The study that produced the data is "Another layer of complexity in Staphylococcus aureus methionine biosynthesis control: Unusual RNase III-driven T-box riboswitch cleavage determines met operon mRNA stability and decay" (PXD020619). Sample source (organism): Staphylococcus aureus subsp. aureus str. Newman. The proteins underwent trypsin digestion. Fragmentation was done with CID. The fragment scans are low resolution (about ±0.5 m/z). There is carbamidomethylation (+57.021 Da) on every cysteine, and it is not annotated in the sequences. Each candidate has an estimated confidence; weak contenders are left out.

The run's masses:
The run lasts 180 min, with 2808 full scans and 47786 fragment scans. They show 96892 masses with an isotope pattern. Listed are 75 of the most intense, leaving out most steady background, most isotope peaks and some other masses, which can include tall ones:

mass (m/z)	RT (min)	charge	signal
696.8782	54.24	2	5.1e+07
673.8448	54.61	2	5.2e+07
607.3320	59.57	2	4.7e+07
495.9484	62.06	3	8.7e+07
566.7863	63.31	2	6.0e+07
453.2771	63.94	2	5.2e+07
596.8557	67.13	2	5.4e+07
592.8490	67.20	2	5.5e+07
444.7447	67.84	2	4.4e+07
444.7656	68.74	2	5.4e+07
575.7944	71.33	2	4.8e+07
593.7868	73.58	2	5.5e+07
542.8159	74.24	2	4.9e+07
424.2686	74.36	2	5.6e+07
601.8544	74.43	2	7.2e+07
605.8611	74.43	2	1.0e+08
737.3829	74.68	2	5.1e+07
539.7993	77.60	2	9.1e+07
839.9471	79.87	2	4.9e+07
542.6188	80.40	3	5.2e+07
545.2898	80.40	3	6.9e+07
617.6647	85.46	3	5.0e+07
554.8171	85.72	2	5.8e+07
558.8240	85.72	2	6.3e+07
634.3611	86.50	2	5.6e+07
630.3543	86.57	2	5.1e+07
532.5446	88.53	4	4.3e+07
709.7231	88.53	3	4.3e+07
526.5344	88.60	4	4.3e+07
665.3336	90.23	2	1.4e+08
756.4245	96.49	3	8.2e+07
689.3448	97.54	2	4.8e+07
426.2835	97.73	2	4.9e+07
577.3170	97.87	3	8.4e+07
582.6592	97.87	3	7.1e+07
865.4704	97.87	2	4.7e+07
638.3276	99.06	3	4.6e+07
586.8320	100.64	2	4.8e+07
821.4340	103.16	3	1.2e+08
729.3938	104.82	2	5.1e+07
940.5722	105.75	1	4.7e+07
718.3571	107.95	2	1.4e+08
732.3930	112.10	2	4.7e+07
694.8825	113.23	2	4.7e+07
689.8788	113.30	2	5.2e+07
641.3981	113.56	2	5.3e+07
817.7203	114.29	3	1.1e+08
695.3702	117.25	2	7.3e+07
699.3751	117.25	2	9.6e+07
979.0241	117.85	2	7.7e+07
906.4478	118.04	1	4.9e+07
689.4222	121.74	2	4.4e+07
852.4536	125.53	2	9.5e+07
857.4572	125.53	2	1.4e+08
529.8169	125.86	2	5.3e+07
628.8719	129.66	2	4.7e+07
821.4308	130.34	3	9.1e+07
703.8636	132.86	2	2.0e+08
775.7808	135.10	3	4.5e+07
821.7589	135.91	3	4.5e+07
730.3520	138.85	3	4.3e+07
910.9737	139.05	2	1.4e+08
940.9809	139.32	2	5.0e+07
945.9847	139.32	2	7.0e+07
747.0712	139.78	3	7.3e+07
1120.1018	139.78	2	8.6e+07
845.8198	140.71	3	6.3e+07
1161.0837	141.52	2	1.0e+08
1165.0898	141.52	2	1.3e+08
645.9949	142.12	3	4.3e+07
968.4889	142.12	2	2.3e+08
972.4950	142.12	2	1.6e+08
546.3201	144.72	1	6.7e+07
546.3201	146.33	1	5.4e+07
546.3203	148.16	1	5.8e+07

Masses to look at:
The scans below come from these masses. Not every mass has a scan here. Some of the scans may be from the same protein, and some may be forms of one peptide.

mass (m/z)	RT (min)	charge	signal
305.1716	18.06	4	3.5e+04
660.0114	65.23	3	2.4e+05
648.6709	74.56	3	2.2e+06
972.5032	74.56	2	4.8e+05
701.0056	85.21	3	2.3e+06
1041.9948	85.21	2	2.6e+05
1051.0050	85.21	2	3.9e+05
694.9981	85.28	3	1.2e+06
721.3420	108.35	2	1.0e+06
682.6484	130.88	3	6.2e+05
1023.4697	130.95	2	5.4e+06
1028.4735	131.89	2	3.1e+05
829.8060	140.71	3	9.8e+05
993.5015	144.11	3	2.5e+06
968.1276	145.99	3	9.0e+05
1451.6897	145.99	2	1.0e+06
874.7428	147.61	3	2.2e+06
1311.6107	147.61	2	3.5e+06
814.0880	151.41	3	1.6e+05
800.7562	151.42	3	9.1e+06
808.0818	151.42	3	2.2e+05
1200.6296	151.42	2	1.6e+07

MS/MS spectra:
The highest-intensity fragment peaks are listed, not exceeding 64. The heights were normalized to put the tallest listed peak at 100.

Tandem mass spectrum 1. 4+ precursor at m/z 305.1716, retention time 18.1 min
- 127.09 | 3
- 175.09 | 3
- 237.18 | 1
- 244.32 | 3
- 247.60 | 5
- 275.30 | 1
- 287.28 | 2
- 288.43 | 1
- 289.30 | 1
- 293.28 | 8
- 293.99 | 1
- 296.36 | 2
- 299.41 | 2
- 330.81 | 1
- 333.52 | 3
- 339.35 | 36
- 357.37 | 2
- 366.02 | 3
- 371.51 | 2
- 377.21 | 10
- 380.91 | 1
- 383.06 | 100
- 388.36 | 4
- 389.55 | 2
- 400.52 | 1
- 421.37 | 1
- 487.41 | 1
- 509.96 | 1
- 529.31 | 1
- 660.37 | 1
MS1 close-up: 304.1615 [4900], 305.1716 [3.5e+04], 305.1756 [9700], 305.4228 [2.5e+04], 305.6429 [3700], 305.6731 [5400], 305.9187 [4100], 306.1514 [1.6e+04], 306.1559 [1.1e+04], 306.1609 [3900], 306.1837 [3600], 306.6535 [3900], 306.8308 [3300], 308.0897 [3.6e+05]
Ion assignments:
- 388.36: y3 +IKK
- 339.35: y8+++
- 383.06: y9+++ +M
- 377.21: y9-H2O+++
- 175.09: a2
Interpretation: AMRENEVIKK
Confidence: 0.99
Source protein: Glutamine synthetase (glnA, P0A040)

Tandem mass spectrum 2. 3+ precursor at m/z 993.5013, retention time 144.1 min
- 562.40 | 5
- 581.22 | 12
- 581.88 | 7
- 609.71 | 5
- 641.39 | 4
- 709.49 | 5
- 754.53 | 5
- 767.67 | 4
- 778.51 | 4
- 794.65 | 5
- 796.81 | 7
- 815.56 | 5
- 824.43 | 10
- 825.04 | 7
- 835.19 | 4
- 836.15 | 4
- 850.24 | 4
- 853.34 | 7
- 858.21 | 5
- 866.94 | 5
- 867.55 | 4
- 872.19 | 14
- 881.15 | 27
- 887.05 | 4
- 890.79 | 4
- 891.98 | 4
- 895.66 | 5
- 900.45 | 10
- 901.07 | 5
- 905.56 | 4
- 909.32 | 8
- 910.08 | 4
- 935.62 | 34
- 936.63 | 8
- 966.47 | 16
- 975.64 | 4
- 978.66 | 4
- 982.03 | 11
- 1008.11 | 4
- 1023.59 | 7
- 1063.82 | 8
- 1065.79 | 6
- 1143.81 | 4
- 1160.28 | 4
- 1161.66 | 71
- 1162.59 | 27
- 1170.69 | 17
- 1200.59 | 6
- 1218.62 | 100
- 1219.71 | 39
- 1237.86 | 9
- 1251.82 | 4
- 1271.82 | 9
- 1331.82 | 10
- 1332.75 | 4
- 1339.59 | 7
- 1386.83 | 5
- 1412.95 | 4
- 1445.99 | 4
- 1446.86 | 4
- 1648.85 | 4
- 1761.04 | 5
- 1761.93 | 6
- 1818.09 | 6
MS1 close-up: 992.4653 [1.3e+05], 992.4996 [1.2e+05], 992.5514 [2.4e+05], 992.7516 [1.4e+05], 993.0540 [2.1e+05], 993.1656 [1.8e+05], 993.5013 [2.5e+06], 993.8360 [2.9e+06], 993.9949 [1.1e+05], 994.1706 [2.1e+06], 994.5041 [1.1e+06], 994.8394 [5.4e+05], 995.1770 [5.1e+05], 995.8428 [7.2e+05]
Ion assignments:
- 562.40: y4
- 709.49: y5 +F
- 935.62: y7 +PE
- 1161.66: y9 +PE
- 581.22: y9++
- 1218.62: y10 +G
- 1331.82: y11 +L
- 978.66: y16++
- 1063.82: y18++ +LG
- 853.34: b7
- 966.47: b8 +L
- 1023.59: b9 +G
- 1170.69: b10 +F
- 1271.82: b11 +T
- 1386.83: b12 +D
- 767.67: b13++ +F
- 824.43: b14++ +N
- 1761.04: b15 +L
- 881.15: b15++
- 1818.09: b16 +G
- 909.32: b16++
- 1412.95: b24++
- 872.19: b15-H2O++
- 900.45: b16-H2O++
- 936.63: y7 isotope
- 1162.59: y9 isotope
- 1219.71: y10 isotope
- 1332.75: y11 isotope
- 1761.93: b15 isotope
Interpretation: VLK(+8)EMEDLGFTDFNLGPEPEFFLFK(+8)
Confidence: 0.99
Source protein: Glutamine synthetase (glnA, P0A040)

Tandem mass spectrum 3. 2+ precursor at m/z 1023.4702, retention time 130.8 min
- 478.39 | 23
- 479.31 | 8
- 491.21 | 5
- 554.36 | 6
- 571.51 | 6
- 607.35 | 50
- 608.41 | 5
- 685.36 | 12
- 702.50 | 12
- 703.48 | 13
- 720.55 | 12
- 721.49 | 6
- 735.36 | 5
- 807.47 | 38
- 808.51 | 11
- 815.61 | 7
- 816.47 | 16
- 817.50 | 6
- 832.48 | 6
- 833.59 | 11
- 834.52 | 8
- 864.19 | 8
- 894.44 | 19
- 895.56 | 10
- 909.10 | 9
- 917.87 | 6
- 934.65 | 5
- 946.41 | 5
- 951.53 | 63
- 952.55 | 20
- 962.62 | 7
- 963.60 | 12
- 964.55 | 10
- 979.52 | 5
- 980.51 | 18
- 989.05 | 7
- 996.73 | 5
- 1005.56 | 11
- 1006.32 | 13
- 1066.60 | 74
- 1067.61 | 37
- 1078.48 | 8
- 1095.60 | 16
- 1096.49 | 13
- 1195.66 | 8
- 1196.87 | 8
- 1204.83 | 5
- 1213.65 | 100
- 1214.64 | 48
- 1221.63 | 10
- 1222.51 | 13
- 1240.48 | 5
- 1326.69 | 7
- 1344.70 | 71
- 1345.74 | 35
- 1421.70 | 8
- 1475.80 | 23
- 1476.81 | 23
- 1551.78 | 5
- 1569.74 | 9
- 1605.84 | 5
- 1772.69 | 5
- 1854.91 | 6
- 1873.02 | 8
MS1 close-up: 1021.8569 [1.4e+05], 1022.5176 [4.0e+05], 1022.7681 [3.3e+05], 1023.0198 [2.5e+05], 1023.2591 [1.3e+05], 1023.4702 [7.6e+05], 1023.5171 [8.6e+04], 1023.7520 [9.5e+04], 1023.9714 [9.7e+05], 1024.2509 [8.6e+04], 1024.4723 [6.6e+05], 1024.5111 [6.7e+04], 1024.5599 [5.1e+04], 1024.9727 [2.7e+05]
Ion assignments:
- 478.39: y4
- 607.35: y5 +E
- 720.55: y6 +I
- 807.47: y7 +S
- 894.44: y8 +S
- 951.53: y9 +G
- 1066.60: y10 +D
- 1213.65: y11 +F
- 1344.70: y12 +M
- 1475.80: y13 +M
- 571.51: b5
- 833.59: b7 +MM
- 980.51: b8 +F
- 1095.60: b9 +D
- 1772.69: b16
- 703.48: y6-NH3
- 934.65: y9-NH3
- 1195.66: y11-H2O
- 554.36: b5-NH3
- 685.36: b6-NH3
- 815.61: b7-H2O
- 816.47: b7-NH3
- 962.62: b8-H2O
- 963.60: b8-NH3
- 1078.48: b9-NH3
- 1221.63: b11-H2O
- 1222.51: b11-NH3
- 1421.70: b13-H2O
- 1551.78: b14-NH3
- 1854.91: b17-NH3
- 702.50: y6-H2O or b6
- 479.31: y4 isotope
- 608.41: y5 isotope
- 721.49: y6 isotope
- 808.51: y7 isotope
- 817.50: b7-NH3 isotope
- 834.52: b7 isotope
- 895.56: y8 isotope
- 1067.61: y10 isotope
- 1096.49: b9 isotope
- 1214.64: y11 isotope
- 1345.74: y12 isotope
- 1476.81: y13 isotope
Interpretation: VLDNEMMFDGSSIEGFVR
Confidence: 0.99
Source protein: Glutamine synthetase (glnA, P0A040)

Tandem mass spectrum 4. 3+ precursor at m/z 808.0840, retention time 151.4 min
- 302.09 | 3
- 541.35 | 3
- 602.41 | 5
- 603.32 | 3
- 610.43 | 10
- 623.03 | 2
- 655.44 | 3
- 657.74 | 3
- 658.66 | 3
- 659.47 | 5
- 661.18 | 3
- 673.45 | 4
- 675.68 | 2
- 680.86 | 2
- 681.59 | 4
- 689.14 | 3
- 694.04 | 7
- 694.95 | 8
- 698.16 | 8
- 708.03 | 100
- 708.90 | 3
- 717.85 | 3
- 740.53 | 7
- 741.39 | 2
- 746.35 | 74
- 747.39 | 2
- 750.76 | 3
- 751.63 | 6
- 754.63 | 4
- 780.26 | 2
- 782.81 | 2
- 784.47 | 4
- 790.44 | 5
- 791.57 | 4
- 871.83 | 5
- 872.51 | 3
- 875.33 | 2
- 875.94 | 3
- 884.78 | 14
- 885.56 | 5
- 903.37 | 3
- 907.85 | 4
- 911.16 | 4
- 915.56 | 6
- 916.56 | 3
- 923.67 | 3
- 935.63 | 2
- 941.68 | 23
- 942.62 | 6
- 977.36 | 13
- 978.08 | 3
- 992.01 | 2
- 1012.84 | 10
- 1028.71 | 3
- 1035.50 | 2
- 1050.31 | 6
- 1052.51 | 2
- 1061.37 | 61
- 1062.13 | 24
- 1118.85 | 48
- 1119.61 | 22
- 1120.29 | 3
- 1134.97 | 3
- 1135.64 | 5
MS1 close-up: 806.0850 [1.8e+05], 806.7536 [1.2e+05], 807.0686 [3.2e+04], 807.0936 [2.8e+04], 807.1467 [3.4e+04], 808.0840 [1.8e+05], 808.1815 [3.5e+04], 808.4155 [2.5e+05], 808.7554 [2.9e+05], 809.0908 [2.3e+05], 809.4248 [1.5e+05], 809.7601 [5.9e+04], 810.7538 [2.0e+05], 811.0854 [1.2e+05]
Ion assignments:
- 602.41: y6
- 673.45: y7 +A
- 689.14: y14++
- 754.63: y15++ +M
- 884.78: y17++ +PY
- 941.68: y18++ +N
- 977.36: y19++ +A
- 1012.84: y20++ +A
- 1061.37: y21++ +P
- 1118.85: y22++ +D
- 302.09: b3 +SVD
- 541.35: b6 +PAA
- 915.56: b9 +NPY
- 603.32: y6 isotope
- 916.56: b9 isotope
Interpretation: SVDPAANPYMALAAILEAGLDGIK plus a sodium ion in place of a proton (+21.982 Da), site not determined
Confidence: 0.40
Lower-ranked matches: something else 0.60
Source protein: Glutamine synthetase (glnA, P0A040), if the peptide is right

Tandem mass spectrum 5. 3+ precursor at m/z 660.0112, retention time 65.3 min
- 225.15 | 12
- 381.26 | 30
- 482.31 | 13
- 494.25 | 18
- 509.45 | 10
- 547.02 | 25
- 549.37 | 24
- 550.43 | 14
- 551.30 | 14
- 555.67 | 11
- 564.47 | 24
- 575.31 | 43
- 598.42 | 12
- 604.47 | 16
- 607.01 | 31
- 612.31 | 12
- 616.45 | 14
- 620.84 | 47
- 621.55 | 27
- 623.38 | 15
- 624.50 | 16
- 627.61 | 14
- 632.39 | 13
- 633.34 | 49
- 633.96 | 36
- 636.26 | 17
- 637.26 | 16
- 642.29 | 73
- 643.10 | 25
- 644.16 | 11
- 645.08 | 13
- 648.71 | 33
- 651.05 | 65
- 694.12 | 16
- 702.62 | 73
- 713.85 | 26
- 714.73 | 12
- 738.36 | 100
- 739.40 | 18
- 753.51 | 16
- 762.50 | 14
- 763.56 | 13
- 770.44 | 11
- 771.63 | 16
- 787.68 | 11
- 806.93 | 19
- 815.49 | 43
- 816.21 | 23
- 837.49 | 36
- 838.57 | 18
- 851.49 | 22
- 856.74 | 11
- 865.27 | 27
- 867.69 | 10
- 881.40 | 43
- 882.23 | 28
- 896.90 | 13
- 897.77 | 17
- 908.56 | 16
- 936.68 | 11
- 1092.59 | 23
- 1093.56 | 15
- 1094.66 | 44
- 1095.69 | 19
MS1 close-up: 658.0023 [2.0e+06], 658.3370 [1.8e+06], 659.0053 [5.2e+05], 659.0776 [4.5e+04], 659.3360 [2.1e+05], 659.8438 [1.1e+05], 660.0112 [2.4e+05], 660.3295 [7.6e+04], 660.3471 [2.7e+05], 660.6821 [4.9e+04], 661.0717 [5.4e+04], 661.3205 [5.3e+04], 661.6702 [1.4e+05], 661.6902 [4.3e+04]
Ion assignments:
- 575.31: y4
- 738.36: y5 +Y
- 851.49: y6 +I
- 604.47: y9++ +NQN
- 815.49: y13++
- 865.27: y14++ +V
- 771.63: b7
- 564.47: b10++ +NQN
- 620.84: b11++ +I
- 897.77: b15++
- 753.51: b7-H2O
- 702.62: b12++ or y11++
- 739.40: y5 isotope
Interpretation: LK(+8)VPEPVNQNIYEM(ox)NR(+10)
Confidence: 0.99
Source protein: Glutamine synthetase (glnA, P0A040)

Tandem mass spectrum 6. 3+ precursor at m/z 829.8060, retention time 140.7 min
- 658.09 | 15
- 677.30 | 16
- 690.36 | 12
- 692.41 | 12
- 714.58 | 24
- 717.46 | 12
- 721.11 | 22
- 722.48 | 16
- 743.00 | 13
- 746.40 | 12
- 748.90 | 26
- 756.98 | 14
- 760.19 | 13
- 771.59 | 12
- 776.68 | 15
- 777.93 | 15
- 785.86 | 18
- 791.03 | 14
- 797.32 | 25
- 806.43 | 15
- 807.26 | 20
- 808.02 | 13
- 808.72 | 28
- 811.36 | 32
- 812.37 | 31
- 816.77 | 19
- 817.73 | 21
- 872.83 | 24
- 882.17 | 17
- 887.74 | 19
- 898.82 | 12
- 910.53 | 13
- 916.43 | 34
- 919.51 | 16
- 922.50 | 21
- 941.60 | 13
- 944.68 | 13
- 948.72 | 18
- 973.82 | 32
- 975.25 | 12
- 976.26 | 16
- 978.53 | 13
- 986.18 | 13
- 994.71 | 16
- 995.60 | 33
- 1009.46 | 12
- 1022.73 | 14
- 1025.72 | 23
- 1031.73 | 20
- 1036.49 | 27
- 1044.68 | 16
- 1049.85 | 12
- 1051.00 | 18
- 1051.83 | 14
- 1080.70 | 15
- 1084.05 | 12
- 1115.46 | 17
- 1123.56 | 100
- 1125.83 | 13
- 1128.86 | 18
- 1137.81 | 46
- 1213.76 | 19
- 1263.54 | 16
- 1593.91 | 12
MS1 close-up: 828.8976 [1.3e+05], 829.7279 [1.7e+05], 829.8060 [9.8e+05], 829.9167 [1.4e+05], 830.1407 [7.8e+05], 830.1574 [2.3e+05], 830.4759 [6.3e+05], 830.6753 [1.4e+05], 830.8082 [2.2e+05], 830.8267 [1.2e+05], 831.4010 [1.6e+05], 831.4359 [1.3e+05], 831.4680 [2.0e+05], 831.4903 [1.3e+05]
Ion assignments: no assignments
Interpretation: unassigned

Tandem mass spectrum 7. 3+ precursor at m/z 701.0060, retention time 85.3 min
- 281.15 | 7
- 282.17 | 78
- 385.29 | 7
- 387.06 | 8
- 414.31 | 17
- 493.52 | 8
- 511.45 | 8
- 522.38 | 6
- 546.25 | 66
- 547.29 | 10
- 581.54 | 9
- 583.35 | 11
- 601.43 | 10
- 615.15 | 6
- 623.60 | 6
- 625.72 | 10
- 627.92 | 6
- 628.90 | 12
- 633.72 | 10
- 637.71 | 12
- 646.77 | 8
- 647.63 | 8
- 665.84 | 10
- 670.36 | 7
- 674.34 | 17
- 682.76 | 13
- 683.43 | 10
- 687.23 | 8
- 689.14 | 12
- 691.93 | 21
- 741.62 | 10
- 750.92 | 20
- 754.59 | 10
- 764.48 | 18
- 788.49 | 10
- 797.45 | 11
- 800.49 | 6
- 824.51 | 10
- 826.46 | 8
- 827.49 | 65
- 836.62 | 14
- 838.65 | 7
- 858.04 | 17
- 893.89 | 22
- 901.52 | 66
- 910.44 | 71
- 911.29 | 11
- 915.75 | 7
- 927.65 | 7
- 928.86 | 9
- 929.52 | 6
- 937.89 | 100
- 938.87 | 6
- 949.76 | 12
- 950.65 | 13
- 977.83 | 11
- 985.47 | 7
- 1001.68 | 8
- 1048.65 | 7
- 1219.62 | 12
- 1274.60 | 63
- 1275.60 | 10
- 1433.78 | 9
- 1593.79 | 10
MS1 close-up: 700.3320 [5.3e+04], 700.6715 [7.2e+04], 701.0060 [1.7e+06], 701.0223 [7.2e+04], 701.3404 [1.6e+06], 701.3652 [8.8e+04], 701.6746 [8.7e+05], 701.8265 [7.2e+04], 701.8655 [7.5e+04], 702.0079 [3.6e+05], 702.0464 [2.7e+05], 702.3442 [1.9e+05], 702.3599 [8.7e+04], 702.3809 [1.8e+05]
Ion assignments:
- 282.17: y2 +PR(+10)
- 583.35: y5 +EGD
- 827.49: y7 +PF
- 414.31: y7++
- 985.47: y9 +GT
- 493.52: y9++
- 800.49: y14++
- 858.04: y15++ +D
- 937.89: y16++ +C
- 625.72: y16+++
- 764.48: b6
- 1001.68: b8 +K(+8)T
- 1274.60: b11 +DGT
- 637.71: b11++
- 824.51: b14++ +PFE
- 910.44: b16++ +GD
- 628.90: b11-H2O++
- 901.52: b16-H2O++
- 601.43: b5 or y11++
- 750.92: y13++ or b13-H2O++
- 1275.60: b11 isotope
Interpretation: LICDVYK(+8)TDGTPFEGDPR(+10)
Confidence: 0.99
Source protein: Glutamine synthetase (glnA, P0A040)

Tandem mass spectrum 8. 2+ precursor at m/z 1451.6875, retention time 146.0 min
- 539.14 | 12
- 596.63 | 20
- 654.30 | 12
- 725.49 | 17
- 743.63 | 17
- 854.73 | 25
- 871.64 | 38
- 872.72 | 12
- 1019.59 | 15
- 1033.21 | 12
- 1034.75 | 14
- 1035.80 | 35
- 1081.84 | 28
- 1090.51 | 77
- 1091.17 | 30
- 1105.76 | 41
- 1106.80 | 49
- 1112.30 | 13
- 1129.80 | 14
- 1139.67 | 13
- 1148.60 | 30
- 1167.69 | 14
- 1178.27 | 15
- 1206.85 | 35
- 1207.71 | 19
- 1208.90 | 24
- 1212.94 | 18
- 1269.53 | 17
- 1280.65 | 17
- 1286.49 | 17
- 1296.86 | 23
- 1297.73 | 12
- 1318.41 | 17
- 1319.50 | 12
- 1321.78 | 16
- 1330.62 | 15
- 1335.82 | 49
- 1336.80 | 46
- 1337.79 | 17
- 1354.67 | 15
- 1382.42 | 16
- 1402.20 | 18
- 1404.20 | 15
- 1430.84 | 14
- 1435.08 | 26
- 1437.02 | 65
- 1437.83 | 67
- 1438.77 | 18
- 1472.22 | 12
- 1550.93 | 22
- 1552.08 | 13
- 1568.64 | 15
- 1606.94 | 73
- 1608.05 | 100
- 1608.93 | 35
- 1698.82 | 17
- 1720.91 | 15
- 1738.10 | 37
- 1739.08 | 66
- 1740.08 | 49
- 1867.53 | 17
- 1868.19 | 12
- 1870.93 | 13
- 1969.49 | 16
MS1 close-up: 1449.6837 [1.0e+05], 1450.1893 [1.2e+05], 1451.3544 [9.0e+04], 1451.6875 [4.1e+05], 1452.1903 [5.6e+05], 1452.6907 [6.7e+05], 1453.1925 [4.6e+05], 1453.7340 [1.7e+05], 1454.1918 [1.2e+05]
Ion assignments:
- 596.63: y6
- 743.63: y7 +F
- 871.64: y8 +Q
- 1034.75: y9 +Y
- 1105.76: y10 +A
- 1206.85: y11 +T
- 1335.82: y12 +E
- 1437.02: y13 +T
- 1606.94: y15 +GL
- 1738.10: y16 +M
- 1090.51: y20++
- 1330.62: y24++
- 1296.86: b11
- 854.73: y8-NH3
- 1019.59: b9-NH3
- 1148.60: b10-NH3
- 1550.93: b14-NH3
- 872.72: y8 isotope
- 1207.71: y11 isotope
- 1297.73: b11 isotope
- 1336.80: y12 isotope
- 1437.83: y13 isotope
- 1552.08: b14-NH3 isotope
Interpretation: ENAFFDPNTEMGLTETAYQFTAGVLK(+8)
Confidence: 0.90
Source protein: Glutamine synthetase (glnA, P0A040)

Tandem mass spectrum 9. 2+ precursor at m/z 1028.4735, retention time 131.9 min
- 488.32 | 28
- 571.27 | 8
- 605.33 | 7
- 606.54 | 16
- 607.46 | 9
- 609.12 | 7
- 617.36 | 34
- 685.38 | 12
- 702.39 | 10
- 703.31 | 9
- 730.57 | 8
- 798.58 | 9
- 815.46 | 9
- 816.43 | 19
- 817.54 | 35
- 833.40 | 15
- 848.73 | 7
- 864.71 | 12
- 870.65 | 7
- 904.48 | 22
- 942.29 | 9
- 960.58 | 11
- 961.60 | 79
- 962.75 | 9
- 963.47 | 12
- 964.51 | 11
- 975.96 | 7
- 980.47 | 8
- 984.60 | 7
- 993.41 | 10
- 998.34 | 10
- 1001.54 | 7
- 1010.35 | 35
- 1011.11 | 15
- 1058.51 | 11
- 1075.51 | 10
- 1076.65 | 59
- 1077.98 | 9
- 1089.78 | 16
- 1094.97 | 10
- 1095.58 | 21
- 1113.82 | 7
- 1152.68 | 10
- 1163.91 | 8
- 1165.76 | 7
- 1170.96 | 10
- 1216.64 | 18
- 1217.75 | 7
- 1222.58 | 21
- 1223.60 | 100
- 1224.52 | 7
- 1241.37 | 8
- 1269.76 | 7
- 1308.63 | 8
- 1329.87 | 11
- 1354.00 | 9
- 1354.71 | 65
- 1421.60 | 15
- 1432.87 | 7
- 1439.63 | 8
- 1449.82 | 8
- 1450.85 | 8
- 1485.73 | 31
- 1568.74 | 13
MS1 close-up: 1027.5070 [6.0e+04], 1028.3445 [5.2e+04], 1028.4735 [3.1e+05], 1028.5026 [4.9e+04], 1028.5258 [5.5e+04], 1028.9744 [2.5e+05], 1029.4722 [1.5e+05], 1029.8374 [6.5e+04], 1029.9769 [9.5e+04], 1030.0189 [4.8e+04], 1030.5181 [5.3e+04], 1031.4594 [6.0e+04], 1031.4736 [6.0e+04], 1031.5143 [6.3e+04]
Compared with scan 3, this peptide measures about 10.01 Da heavier. Recurring here: that scan's b5, b7, b8 and b9. Moved by the same mass: that scan's y4 to 488.32, y5 to 617.36, y6 to 730.57, y7 to 817.54, y8 to 904.48.
Ion assignments:
- 488.32: y4
- 617.36: y5 +E
- 730.57: y6 +I
- 817.54: y7 +S
- 904.48: y8 +S
- 961.60: y9 +G
- 1076.65: y10 +D
- 1223.60: y11 +F
- 1354.71: y12 +M
- 1485.73: y13 +M
- 571.27: b5
- 702.39: b6 +M
- 833.40: b7 +M
- 980.47: b8 +F
- 1095.58: b9 +D
- 1439.63: b13
- 1568.74: b14 +E
- 685.38: b6-NH3
- 815.46: b7-H2O
- 816.43: b7-NH3
- 963.47: b8-NH3
- 1222.58: b11-NH3
- 1308.63: b12-H2O
- 1421.60: b13-H2O
- 962.75: y9 isotope
- 1224.52: y11 isotope
Interpretation: VLDNEMMFDGSSIEGFVR(+10)
Confidence: 0.99
Source protein: Glutamine synthetase (glnA, P0A040)

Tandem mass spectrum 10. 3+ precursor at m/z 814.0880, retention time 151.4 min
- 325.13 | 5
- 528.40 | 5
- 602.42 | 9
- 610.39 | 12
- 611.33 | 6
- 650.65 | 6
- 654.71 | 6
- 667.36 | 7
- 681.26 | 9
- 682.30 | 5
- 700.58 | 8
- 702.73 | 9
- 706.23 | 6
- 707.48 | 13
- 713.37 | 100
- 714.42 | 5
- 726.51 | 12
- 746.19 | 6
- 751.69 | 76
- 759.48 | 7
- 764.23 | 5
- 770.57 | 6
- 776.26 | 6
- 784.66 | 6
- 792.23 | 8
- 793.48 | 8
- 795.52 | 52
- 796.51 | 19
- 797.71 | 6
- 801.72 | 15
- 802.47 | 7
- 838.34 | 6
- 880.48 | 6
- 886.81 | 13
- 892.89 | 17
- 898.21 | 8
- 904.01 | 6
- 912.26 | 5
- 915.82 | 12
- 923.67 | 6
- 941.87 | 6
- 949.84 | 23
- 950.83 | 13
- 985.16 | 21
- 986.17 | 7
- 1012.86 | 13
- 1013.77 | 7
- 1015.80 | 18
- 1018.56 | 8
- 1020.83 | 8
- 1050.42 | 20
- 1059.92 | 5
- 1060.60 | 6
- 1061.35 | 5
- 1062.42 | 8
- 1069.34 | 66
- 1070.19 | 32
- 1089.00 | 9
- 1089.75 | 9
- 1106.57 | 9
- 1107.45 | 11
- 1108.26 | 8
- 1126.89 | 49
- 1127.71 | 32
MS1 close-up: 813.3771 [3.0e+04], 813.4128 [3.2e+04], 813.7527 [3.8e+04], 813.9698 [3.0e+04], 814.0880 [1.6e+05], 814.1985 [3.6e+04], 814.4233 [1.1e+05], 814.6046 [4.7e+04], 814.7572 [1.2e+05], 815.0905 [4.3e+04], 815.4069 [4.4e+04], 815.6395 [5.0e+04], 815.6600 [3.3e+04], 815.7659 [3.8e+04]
Ion assignments: no assignments
Interpretation: no reliable match

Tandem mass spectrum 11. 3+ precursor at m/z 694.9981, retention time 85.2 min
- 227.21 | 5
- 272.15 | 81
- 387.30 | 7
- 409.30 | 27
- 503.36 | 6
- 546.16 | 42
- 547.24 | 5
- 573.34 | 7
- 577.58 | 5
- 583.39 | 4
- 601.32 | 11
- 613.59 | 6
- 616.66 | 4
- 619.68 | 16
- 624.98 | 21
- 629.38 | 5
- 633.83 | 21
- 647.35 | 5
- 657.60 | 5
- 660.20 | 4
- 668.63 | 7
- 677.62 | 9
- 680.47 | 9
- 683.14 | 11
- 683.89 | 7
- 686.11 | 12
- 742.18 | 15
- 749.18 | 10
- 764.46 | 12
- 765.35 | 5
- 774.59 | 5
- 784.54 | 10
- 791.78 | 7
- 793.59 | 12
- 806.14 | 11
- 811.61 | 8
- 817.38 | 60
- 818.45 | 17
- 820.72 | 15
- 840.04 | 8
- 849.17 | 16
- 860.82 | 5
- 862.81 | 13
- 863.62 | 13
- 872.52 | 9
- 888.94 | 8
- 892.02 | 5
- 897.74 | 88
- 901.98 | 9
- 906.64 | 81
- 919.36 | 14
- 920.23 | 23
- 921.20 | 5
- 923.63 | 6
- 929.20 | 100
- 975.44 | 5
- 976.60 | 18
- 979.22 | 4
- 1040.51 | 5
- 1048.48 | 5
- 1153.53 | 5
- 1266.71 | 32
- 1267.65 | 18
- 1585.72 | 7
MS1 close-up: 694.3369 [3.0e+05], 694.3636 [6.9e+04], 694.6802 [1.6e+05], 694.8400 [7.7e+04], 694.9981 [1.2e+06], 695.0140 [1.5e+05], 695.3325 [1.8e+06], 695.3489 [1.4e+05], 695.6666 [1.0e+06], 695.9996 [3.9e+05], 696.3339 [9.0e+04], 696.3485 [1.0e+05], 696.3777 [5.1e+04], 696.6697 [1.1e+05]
Relative to scan 7, the neutral mass is about 18.02 Da lighter. Shared peaks include scan 7's b6. Moved by the same mass, divided by the ion's charge: that scan's y14++ to 791.78, y16++ to 929.20, y16+++ to 619.68.
Ion assignments:
- 272.15: y2 +PR
- 573.34: y5 +EGD
- 817.38: y7 +PF
- 409.30: y7++
- 546.16: y10++ +DGT
- 742.18: y13++ +YKT
- 791.78: y14++ +V
- 929.20: y16++ +CD
- 619.68: y16+++
- 657.60: y17+++ +I
- 227.21: b2 +LI
- 601.32: b5 +CDV
- 764.46: b6 +Y
- 1266.71: b11
- 633.83: b11++
- 820.72: b14++ +PFE
- 906.64: b16++ +GD
- 920.23: y16-H2O++
- 624.98: b11-H2O++
- 811.61: b14-H2O++
- 897.74: b16-H2O++
- 840.04: b15-H2O++ or y15-H2O++
- 849.17: y15++ or b15++
- 976.60: b8-NH3 or y17-H2O++
- 765.35: b6 isotope
- 818.45: y7 isotope
- 1267.65: b11 isotope
Interpretation: LICDVYKTDGTPFEGDPR
Confidence: 0.99
Source protein: Glutamine synthetase (glnA, P0A040)

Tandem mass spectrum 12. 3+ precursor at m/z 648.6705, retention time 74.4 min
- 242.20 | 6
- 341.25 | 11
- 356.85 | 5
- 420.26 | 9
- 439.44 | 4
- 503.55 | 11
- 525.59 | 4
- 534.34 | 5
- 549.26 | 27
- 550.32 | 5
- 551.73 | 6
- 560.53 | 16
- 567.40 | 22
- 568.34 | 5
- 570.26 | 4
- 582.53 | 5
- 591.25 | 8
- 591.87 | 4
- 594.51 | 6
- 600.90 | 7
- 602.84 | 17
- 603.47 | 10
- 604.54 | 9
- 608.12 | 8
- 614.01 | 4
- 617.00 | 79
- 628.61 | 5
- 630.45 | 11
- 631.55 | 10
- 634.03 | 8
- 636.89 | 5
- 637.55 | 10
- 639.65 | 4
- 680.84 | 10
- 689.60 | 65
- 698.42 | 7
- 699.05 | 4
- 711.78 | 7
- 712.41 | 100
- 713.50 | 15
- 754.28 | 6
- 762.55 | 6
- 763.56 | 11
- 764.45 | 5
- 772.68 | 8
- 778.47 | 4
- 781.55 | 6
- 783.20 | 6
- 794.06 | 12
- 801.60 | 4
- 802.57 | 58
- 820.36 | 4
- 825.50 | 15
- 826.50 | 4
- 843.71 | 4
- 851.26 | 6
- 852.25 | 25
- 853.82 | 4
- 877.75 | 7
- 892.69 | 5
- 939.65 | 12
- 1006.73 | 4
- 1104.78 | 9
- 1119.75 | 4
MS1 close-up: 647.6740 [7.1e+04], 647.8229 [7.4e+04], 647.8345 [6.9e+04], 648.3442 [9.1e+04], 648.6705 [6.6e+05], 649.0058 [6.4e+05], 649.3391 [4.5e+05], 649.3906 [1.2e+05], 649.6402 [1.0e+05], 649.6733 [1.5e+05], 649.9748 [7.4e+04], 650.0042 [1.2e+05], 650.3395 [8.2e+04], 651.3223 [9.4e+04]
Ion assignments:
- 420.26: y3 +MNR
- 549.26: y4 +E
- 712.41: y5 +Y
- 356.85: y5++
- 825.50: y6 +I
- 939.65: y7 +N
- 534.34: y8++ +Q
- 591.25: y9++ +N
- 689.60: y11++ +PV
- 802.57: y13++ +PE
- 852.25: y14++ +V
- 242.20: b2 +LK
- 341.25: b3 +V
- 567.40: b5 +PE
- 763.56: b7 +PV
- 439.44: b8++ +N
- 503.55: b9++ +Q
- 1119.75: b10 +N
- 560.53: b10++
- 617.00: b11++ +I
- 698.42: b12++ +Y
- 568.34: b5 isotope
- 713.50: y5 isotope
- 764.45: b7 isotope
- 826.50: y6 isotope
Interpretation: LKVPEPVNQNIYEMNR
Confidence: 0.99
Source protein: Glutamine synthetase (glnA, P0A040)

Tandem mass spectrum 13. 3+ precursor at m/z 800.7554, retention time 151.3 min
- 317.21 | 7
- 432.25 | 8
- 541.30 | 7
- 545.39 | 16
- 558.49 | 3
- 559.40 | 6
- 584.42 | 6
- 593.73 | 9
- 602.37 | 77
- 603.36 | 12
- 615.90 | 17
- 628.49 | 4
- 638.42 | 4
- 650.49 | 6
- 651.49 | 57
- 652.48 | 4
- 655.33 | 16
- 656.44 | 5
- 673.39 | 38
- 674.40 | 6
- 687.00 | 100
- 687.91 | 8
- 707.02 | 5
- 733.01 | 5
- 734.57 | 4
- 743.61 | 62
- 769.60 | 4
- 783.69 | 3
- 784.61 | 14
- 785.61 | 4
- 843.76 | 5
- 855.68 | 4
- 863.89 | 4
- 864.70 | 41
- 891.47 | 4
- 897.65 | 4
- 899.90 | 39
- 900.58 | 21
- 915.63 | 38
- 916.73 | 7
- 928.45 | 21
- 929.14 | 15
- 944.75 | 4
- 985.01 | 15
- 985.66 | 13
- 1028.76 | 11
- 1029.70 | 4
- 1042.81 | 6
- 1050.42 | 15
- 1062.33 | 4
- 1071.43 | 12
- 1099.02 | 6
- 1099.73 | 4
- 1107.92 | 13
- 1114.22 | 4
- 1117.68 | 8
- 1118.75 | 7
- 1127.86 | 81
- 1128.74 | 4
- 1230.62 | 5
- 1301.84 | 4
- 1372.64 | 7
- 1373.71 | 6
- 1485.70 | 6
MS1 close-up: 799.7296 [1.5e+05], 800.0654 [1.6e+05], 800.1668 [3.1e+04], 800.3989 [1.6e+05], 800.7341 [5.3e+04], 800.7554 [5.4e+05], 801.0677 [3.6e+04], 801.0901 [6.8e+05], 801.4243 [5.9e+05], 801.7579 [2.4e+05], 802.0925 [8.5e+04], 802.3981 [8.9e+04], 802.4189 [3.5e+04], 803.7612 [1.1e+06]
Ion assignments:
- 317.21: y3 +GIK
- 432.25: y4 +D
- 545.39: y5 +L
- 602.37: y6 +G
- 673.39: y7 +A
- 915.63: y9 +LE
- 1028.76: y10 +I
- 1099.73: y11 +A
- 1050.42: y21++
- 1107.92: y22++ +D
- 541.30: b6
- 655.33: b7 +N
- 1117.68: b11
- 1230.62: b12 +L
- 615.90: b12++
- 1301.84: b13 +A
- 651.49: b13++
- 1372.64: b14 +A
- 687.00: b14++
- 864.70: b17++ +ILE
- 899.90: b18++ +A
- 928.45: b19++ +G
- 985.01: b20++ +L
- 1042.81: b21++ +D
- 1071.43: b22++ +G
- 1127.86: b23++ +I
- 584.42: y6-H2O
- 784.61: y8-H2O
- 638.42: b7-NH3
- 855.68: b17-H2O++
- 743.61: y15++ or b15++
- 603.36: y6 isotope
- 674.40: y7 isotope
- 785.61: y8-H2O isotope
- 916.73: y9 isotope
- 1029.70: y10 isotope
- 1373.71: b14 isotope
Interpretation: SVDPAANPYMALAAILEAGLDGIK
Confidence: 0.99
Source protein: Glutamine synthetase (glnA, P0A040)

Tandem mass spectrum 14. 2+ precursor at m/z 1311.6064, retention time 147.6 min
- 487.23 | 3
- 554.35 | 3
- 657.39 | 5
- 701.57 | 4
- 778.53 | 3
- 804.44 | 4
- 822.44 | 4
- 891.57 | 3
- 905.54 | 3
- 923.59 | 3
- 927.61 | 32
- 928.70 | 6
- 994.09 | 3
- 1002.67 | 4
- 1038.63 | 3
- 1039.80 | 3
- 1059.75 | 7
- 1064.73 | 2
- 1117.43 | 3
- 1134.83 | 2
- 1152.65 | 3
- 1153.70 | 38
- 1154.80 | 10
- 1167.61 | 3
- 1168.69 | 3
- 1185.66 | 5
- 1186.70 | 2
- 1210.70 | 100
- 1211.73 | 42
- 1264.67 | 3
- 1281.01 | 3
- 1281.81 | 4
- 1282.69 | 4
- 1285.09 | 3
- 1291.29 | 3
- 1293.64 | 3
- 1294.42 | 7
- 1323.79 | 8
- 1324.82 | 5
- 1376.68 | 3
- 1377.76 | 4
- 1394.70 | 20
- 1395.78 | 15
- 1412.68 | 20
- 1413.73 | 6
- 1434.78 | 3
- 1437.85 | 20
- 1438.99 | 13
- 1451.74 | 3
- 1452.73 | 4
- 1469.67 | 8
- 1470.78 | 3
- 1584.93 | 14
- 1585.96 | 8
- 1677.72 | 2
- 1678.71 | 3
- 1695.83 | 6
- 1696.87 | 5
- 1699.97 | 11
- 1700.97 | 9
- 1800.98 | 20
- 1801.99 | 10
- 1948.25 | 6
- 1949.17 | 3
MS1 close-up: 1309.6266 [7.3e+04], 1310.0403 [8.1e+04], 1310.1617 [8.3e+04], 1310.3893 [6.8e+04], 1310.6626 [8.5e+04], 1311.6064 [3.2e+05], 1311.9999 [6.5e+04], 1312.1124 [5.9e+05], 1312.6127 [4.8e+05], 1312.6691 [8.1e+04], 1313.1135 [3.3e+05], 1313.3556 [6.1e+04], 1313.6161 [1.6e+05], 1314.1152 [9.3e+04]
Ion assignments:
- 554.35: y4
- 701.57: y5 +F
- 927.61: y7 +PE
- 1153.70: y9 +PE
- 1210.70: y10 +G
- 1323.79: y11 +L
- 1437.85: y12 +N
- 1584.93: y13 +F
- 1699.97: y14 +D
- 1800.98: y15 +T
- 1059.75: y18++ +LGF
- 822.44: b7
- 923.59: b8 +T
- 1185.66: b10 +DF
- 1412.68: b12 +NL
- 1469.67: b13 +G
- 1695.83: b15 +PE
- 994.09: y17-H2O++
- 487.23: b4-H2O
- 657.39: b6-H2O
- 804.44: b7-H2O
- 905.54: b8-H2O
- 1167.61: b10-H2O
- 1394.70: b12-H2O
- 1451.74: b13-H2O
- 1452.73: b13-NH3
- 1677.72: b15-H2O
- 1678.71: b15-NH3
- 928.70: y7 isotope
- 1154.80: y9 isotope
- 1168.69: b10-H2O isotope
- 1186.70: b10 isotope
- 1211.73: y10 isotope
- 1324.82: y11 isotope
- 1395.78: b12-H2O isotope
- 1413.73: b12 isotope
- 1438.99: y12 isotope
- 1470.78: b13 isotope
- 1585.96: y13 isotope
- 1696.87: b15 isotope
- 1700.97: y14 isotope
- 1801.99: y15 isotope
Interpretation: EMEDLGFTDFNLGPEPEFFLFK
Confidence: 0.99
Source protein: Glutamine synthetase (glnA, P0A040)

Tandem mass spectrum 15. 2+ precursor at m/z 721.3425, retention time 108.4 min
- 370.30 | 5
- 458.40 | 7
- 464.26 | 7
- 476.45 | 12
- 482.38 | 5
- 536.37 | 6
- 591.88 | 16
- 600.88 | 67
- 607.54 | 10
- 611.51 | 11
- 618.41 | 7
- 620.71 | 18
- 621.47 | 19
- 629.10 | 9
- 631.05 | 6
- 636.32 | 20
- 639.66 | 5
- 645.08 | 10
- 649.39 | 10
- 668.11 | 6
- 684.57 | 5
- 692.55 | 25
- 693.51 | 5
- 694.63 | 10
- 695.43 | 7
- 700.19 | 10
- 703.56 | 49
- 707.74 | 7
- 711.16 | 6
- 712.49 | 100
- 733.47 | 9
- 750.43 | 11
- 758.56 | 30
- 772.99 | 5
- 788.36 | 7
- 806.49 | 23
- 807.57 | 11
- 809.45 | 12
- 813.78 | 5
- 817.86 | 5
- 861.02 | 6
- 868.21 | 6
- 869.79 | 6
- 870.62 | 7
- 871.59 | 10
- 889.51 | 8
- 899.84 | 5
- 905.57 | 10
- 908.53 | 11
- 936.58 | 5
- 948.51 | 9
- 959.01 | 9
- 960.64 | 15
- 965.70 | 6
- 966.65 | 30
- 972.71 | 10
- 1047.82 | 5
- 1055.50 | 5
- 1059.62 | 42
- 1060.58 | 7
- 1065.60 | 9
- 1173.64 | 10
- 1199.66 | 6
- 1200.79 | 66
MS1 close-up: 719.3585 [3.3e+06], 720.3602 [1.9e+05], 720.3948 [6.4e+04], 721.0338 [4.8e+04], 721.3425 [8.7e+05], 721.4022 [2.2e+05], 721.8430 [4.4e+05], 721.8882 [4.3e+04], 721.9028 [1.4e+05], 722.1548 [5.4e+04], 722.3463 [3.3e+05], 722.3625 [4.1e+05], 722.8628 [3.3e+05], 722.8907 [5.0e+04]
Ion assignments:
- 482.38: y4
- 692.55: y6 +PL
- 806.49: y7 +N
- 966.65: y8 +C
- 1065.60: y9 +V
- 476.45: b5
- 636.32: b6 +C
- 750.43: b7 +N
- 960.64: b9 +PL
- 1059.62: b10 +V
- 1173.64: b11 +N
- 464.26: y4-H2O
- 788.36: y7-H2O
- 948.51: y8-H2O
- 458.40: b5-H2O
- 618.41: b6-H2O
- 733.47: b7-NH3
- 712.49: precursor-H2O++
- 693.51: y6 isotope
- 807.57: y7 isotope
- 1060.58: b10 isotope
Interpretation: GFTAVCNPLVNSY
Confidence: 0.99
Source protein: Glutamine synthetase (glnA, P0A040)

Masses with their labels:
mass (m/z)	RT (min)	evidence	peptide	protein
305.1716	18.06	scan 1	AMRENEVIKK	glnA
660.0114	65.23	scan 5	LK(+8)VPEPVNQNIYEM(ox)NR(+10)	glnA
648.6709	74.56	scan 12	LKVPEPVNQNIYEMNR	glnA
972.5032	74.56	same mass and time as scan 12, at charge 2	LKVPEPVNQNIYEMNR	glnA
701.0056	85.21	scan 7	LICDVYK(+8)TDGTPFEGDPR(+10)	glnA
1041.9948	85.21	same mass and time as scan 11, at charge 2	LICDVYKTDGTPFEGDPR	glnA
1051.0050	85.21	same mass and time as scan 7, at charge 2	LICDVYK(+8)TDGTPFEGDPR(+10)	glnA
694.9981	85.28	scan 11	LICDVYKTDGTPFEGDPR	glnA
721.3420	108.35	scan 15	GFTAVCNPLVNSY	glnA
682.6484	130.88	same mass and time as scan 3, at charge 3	VLDNEMMFDGSSIEGFVR	glnA
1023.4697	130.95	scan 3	VLDNEMMFDGSSIEGFVR	glnA
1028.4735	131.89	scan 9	VLDNEMMFDGSSIEGFVR(+10)	glnA
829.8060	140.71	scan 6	unknown	-
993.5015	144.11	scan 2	VLK(+8)EMEDLGFTDFNLGPEPEFFLFK(+8)	glnA
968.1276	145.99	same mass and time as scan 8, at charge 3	ENAFFDPNTEMGLTETAYQFTAGVLK(+8)	glnA
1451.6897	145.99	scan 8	ENAFFDPNTEMGLTETAYQFTAGVLK(+8)	glnA
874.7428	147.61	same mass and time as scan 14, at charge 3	EMEDLGFTDFNLGPEPEFFLFK	glnA
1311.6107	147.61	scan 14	EMEDLGFTDFNLGPEPEFFLFK	glnA
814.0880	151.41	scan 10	unknown	-
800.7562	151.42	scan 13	SVDPAANPYMALAAILEAGLDGIK	glnA
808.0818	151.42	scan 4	SVDPAANPYMALAAILEAGLDGIK and a sodium ion in place of a proton (+21.982 Da), position not fixed by the fragments (only a guess)	glnA, if the peptide is right
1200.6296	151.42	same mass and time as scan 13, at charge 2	SVDPAANPYMALAAILEAGLDGIK	glnA

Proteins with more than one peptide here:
- Scans 1, 2, 3, 5, 7, 8, 9, 11, 12, 13, 14 and 15: 9 peptides of Glutamine synthetase (glnA, P0A040). These scans cover residues 47-64, 94-111, 117-141, 257-282, 286-298, 338-361, 364-379 and 400-409 of its 446 residues. Scan 4 may belong here too.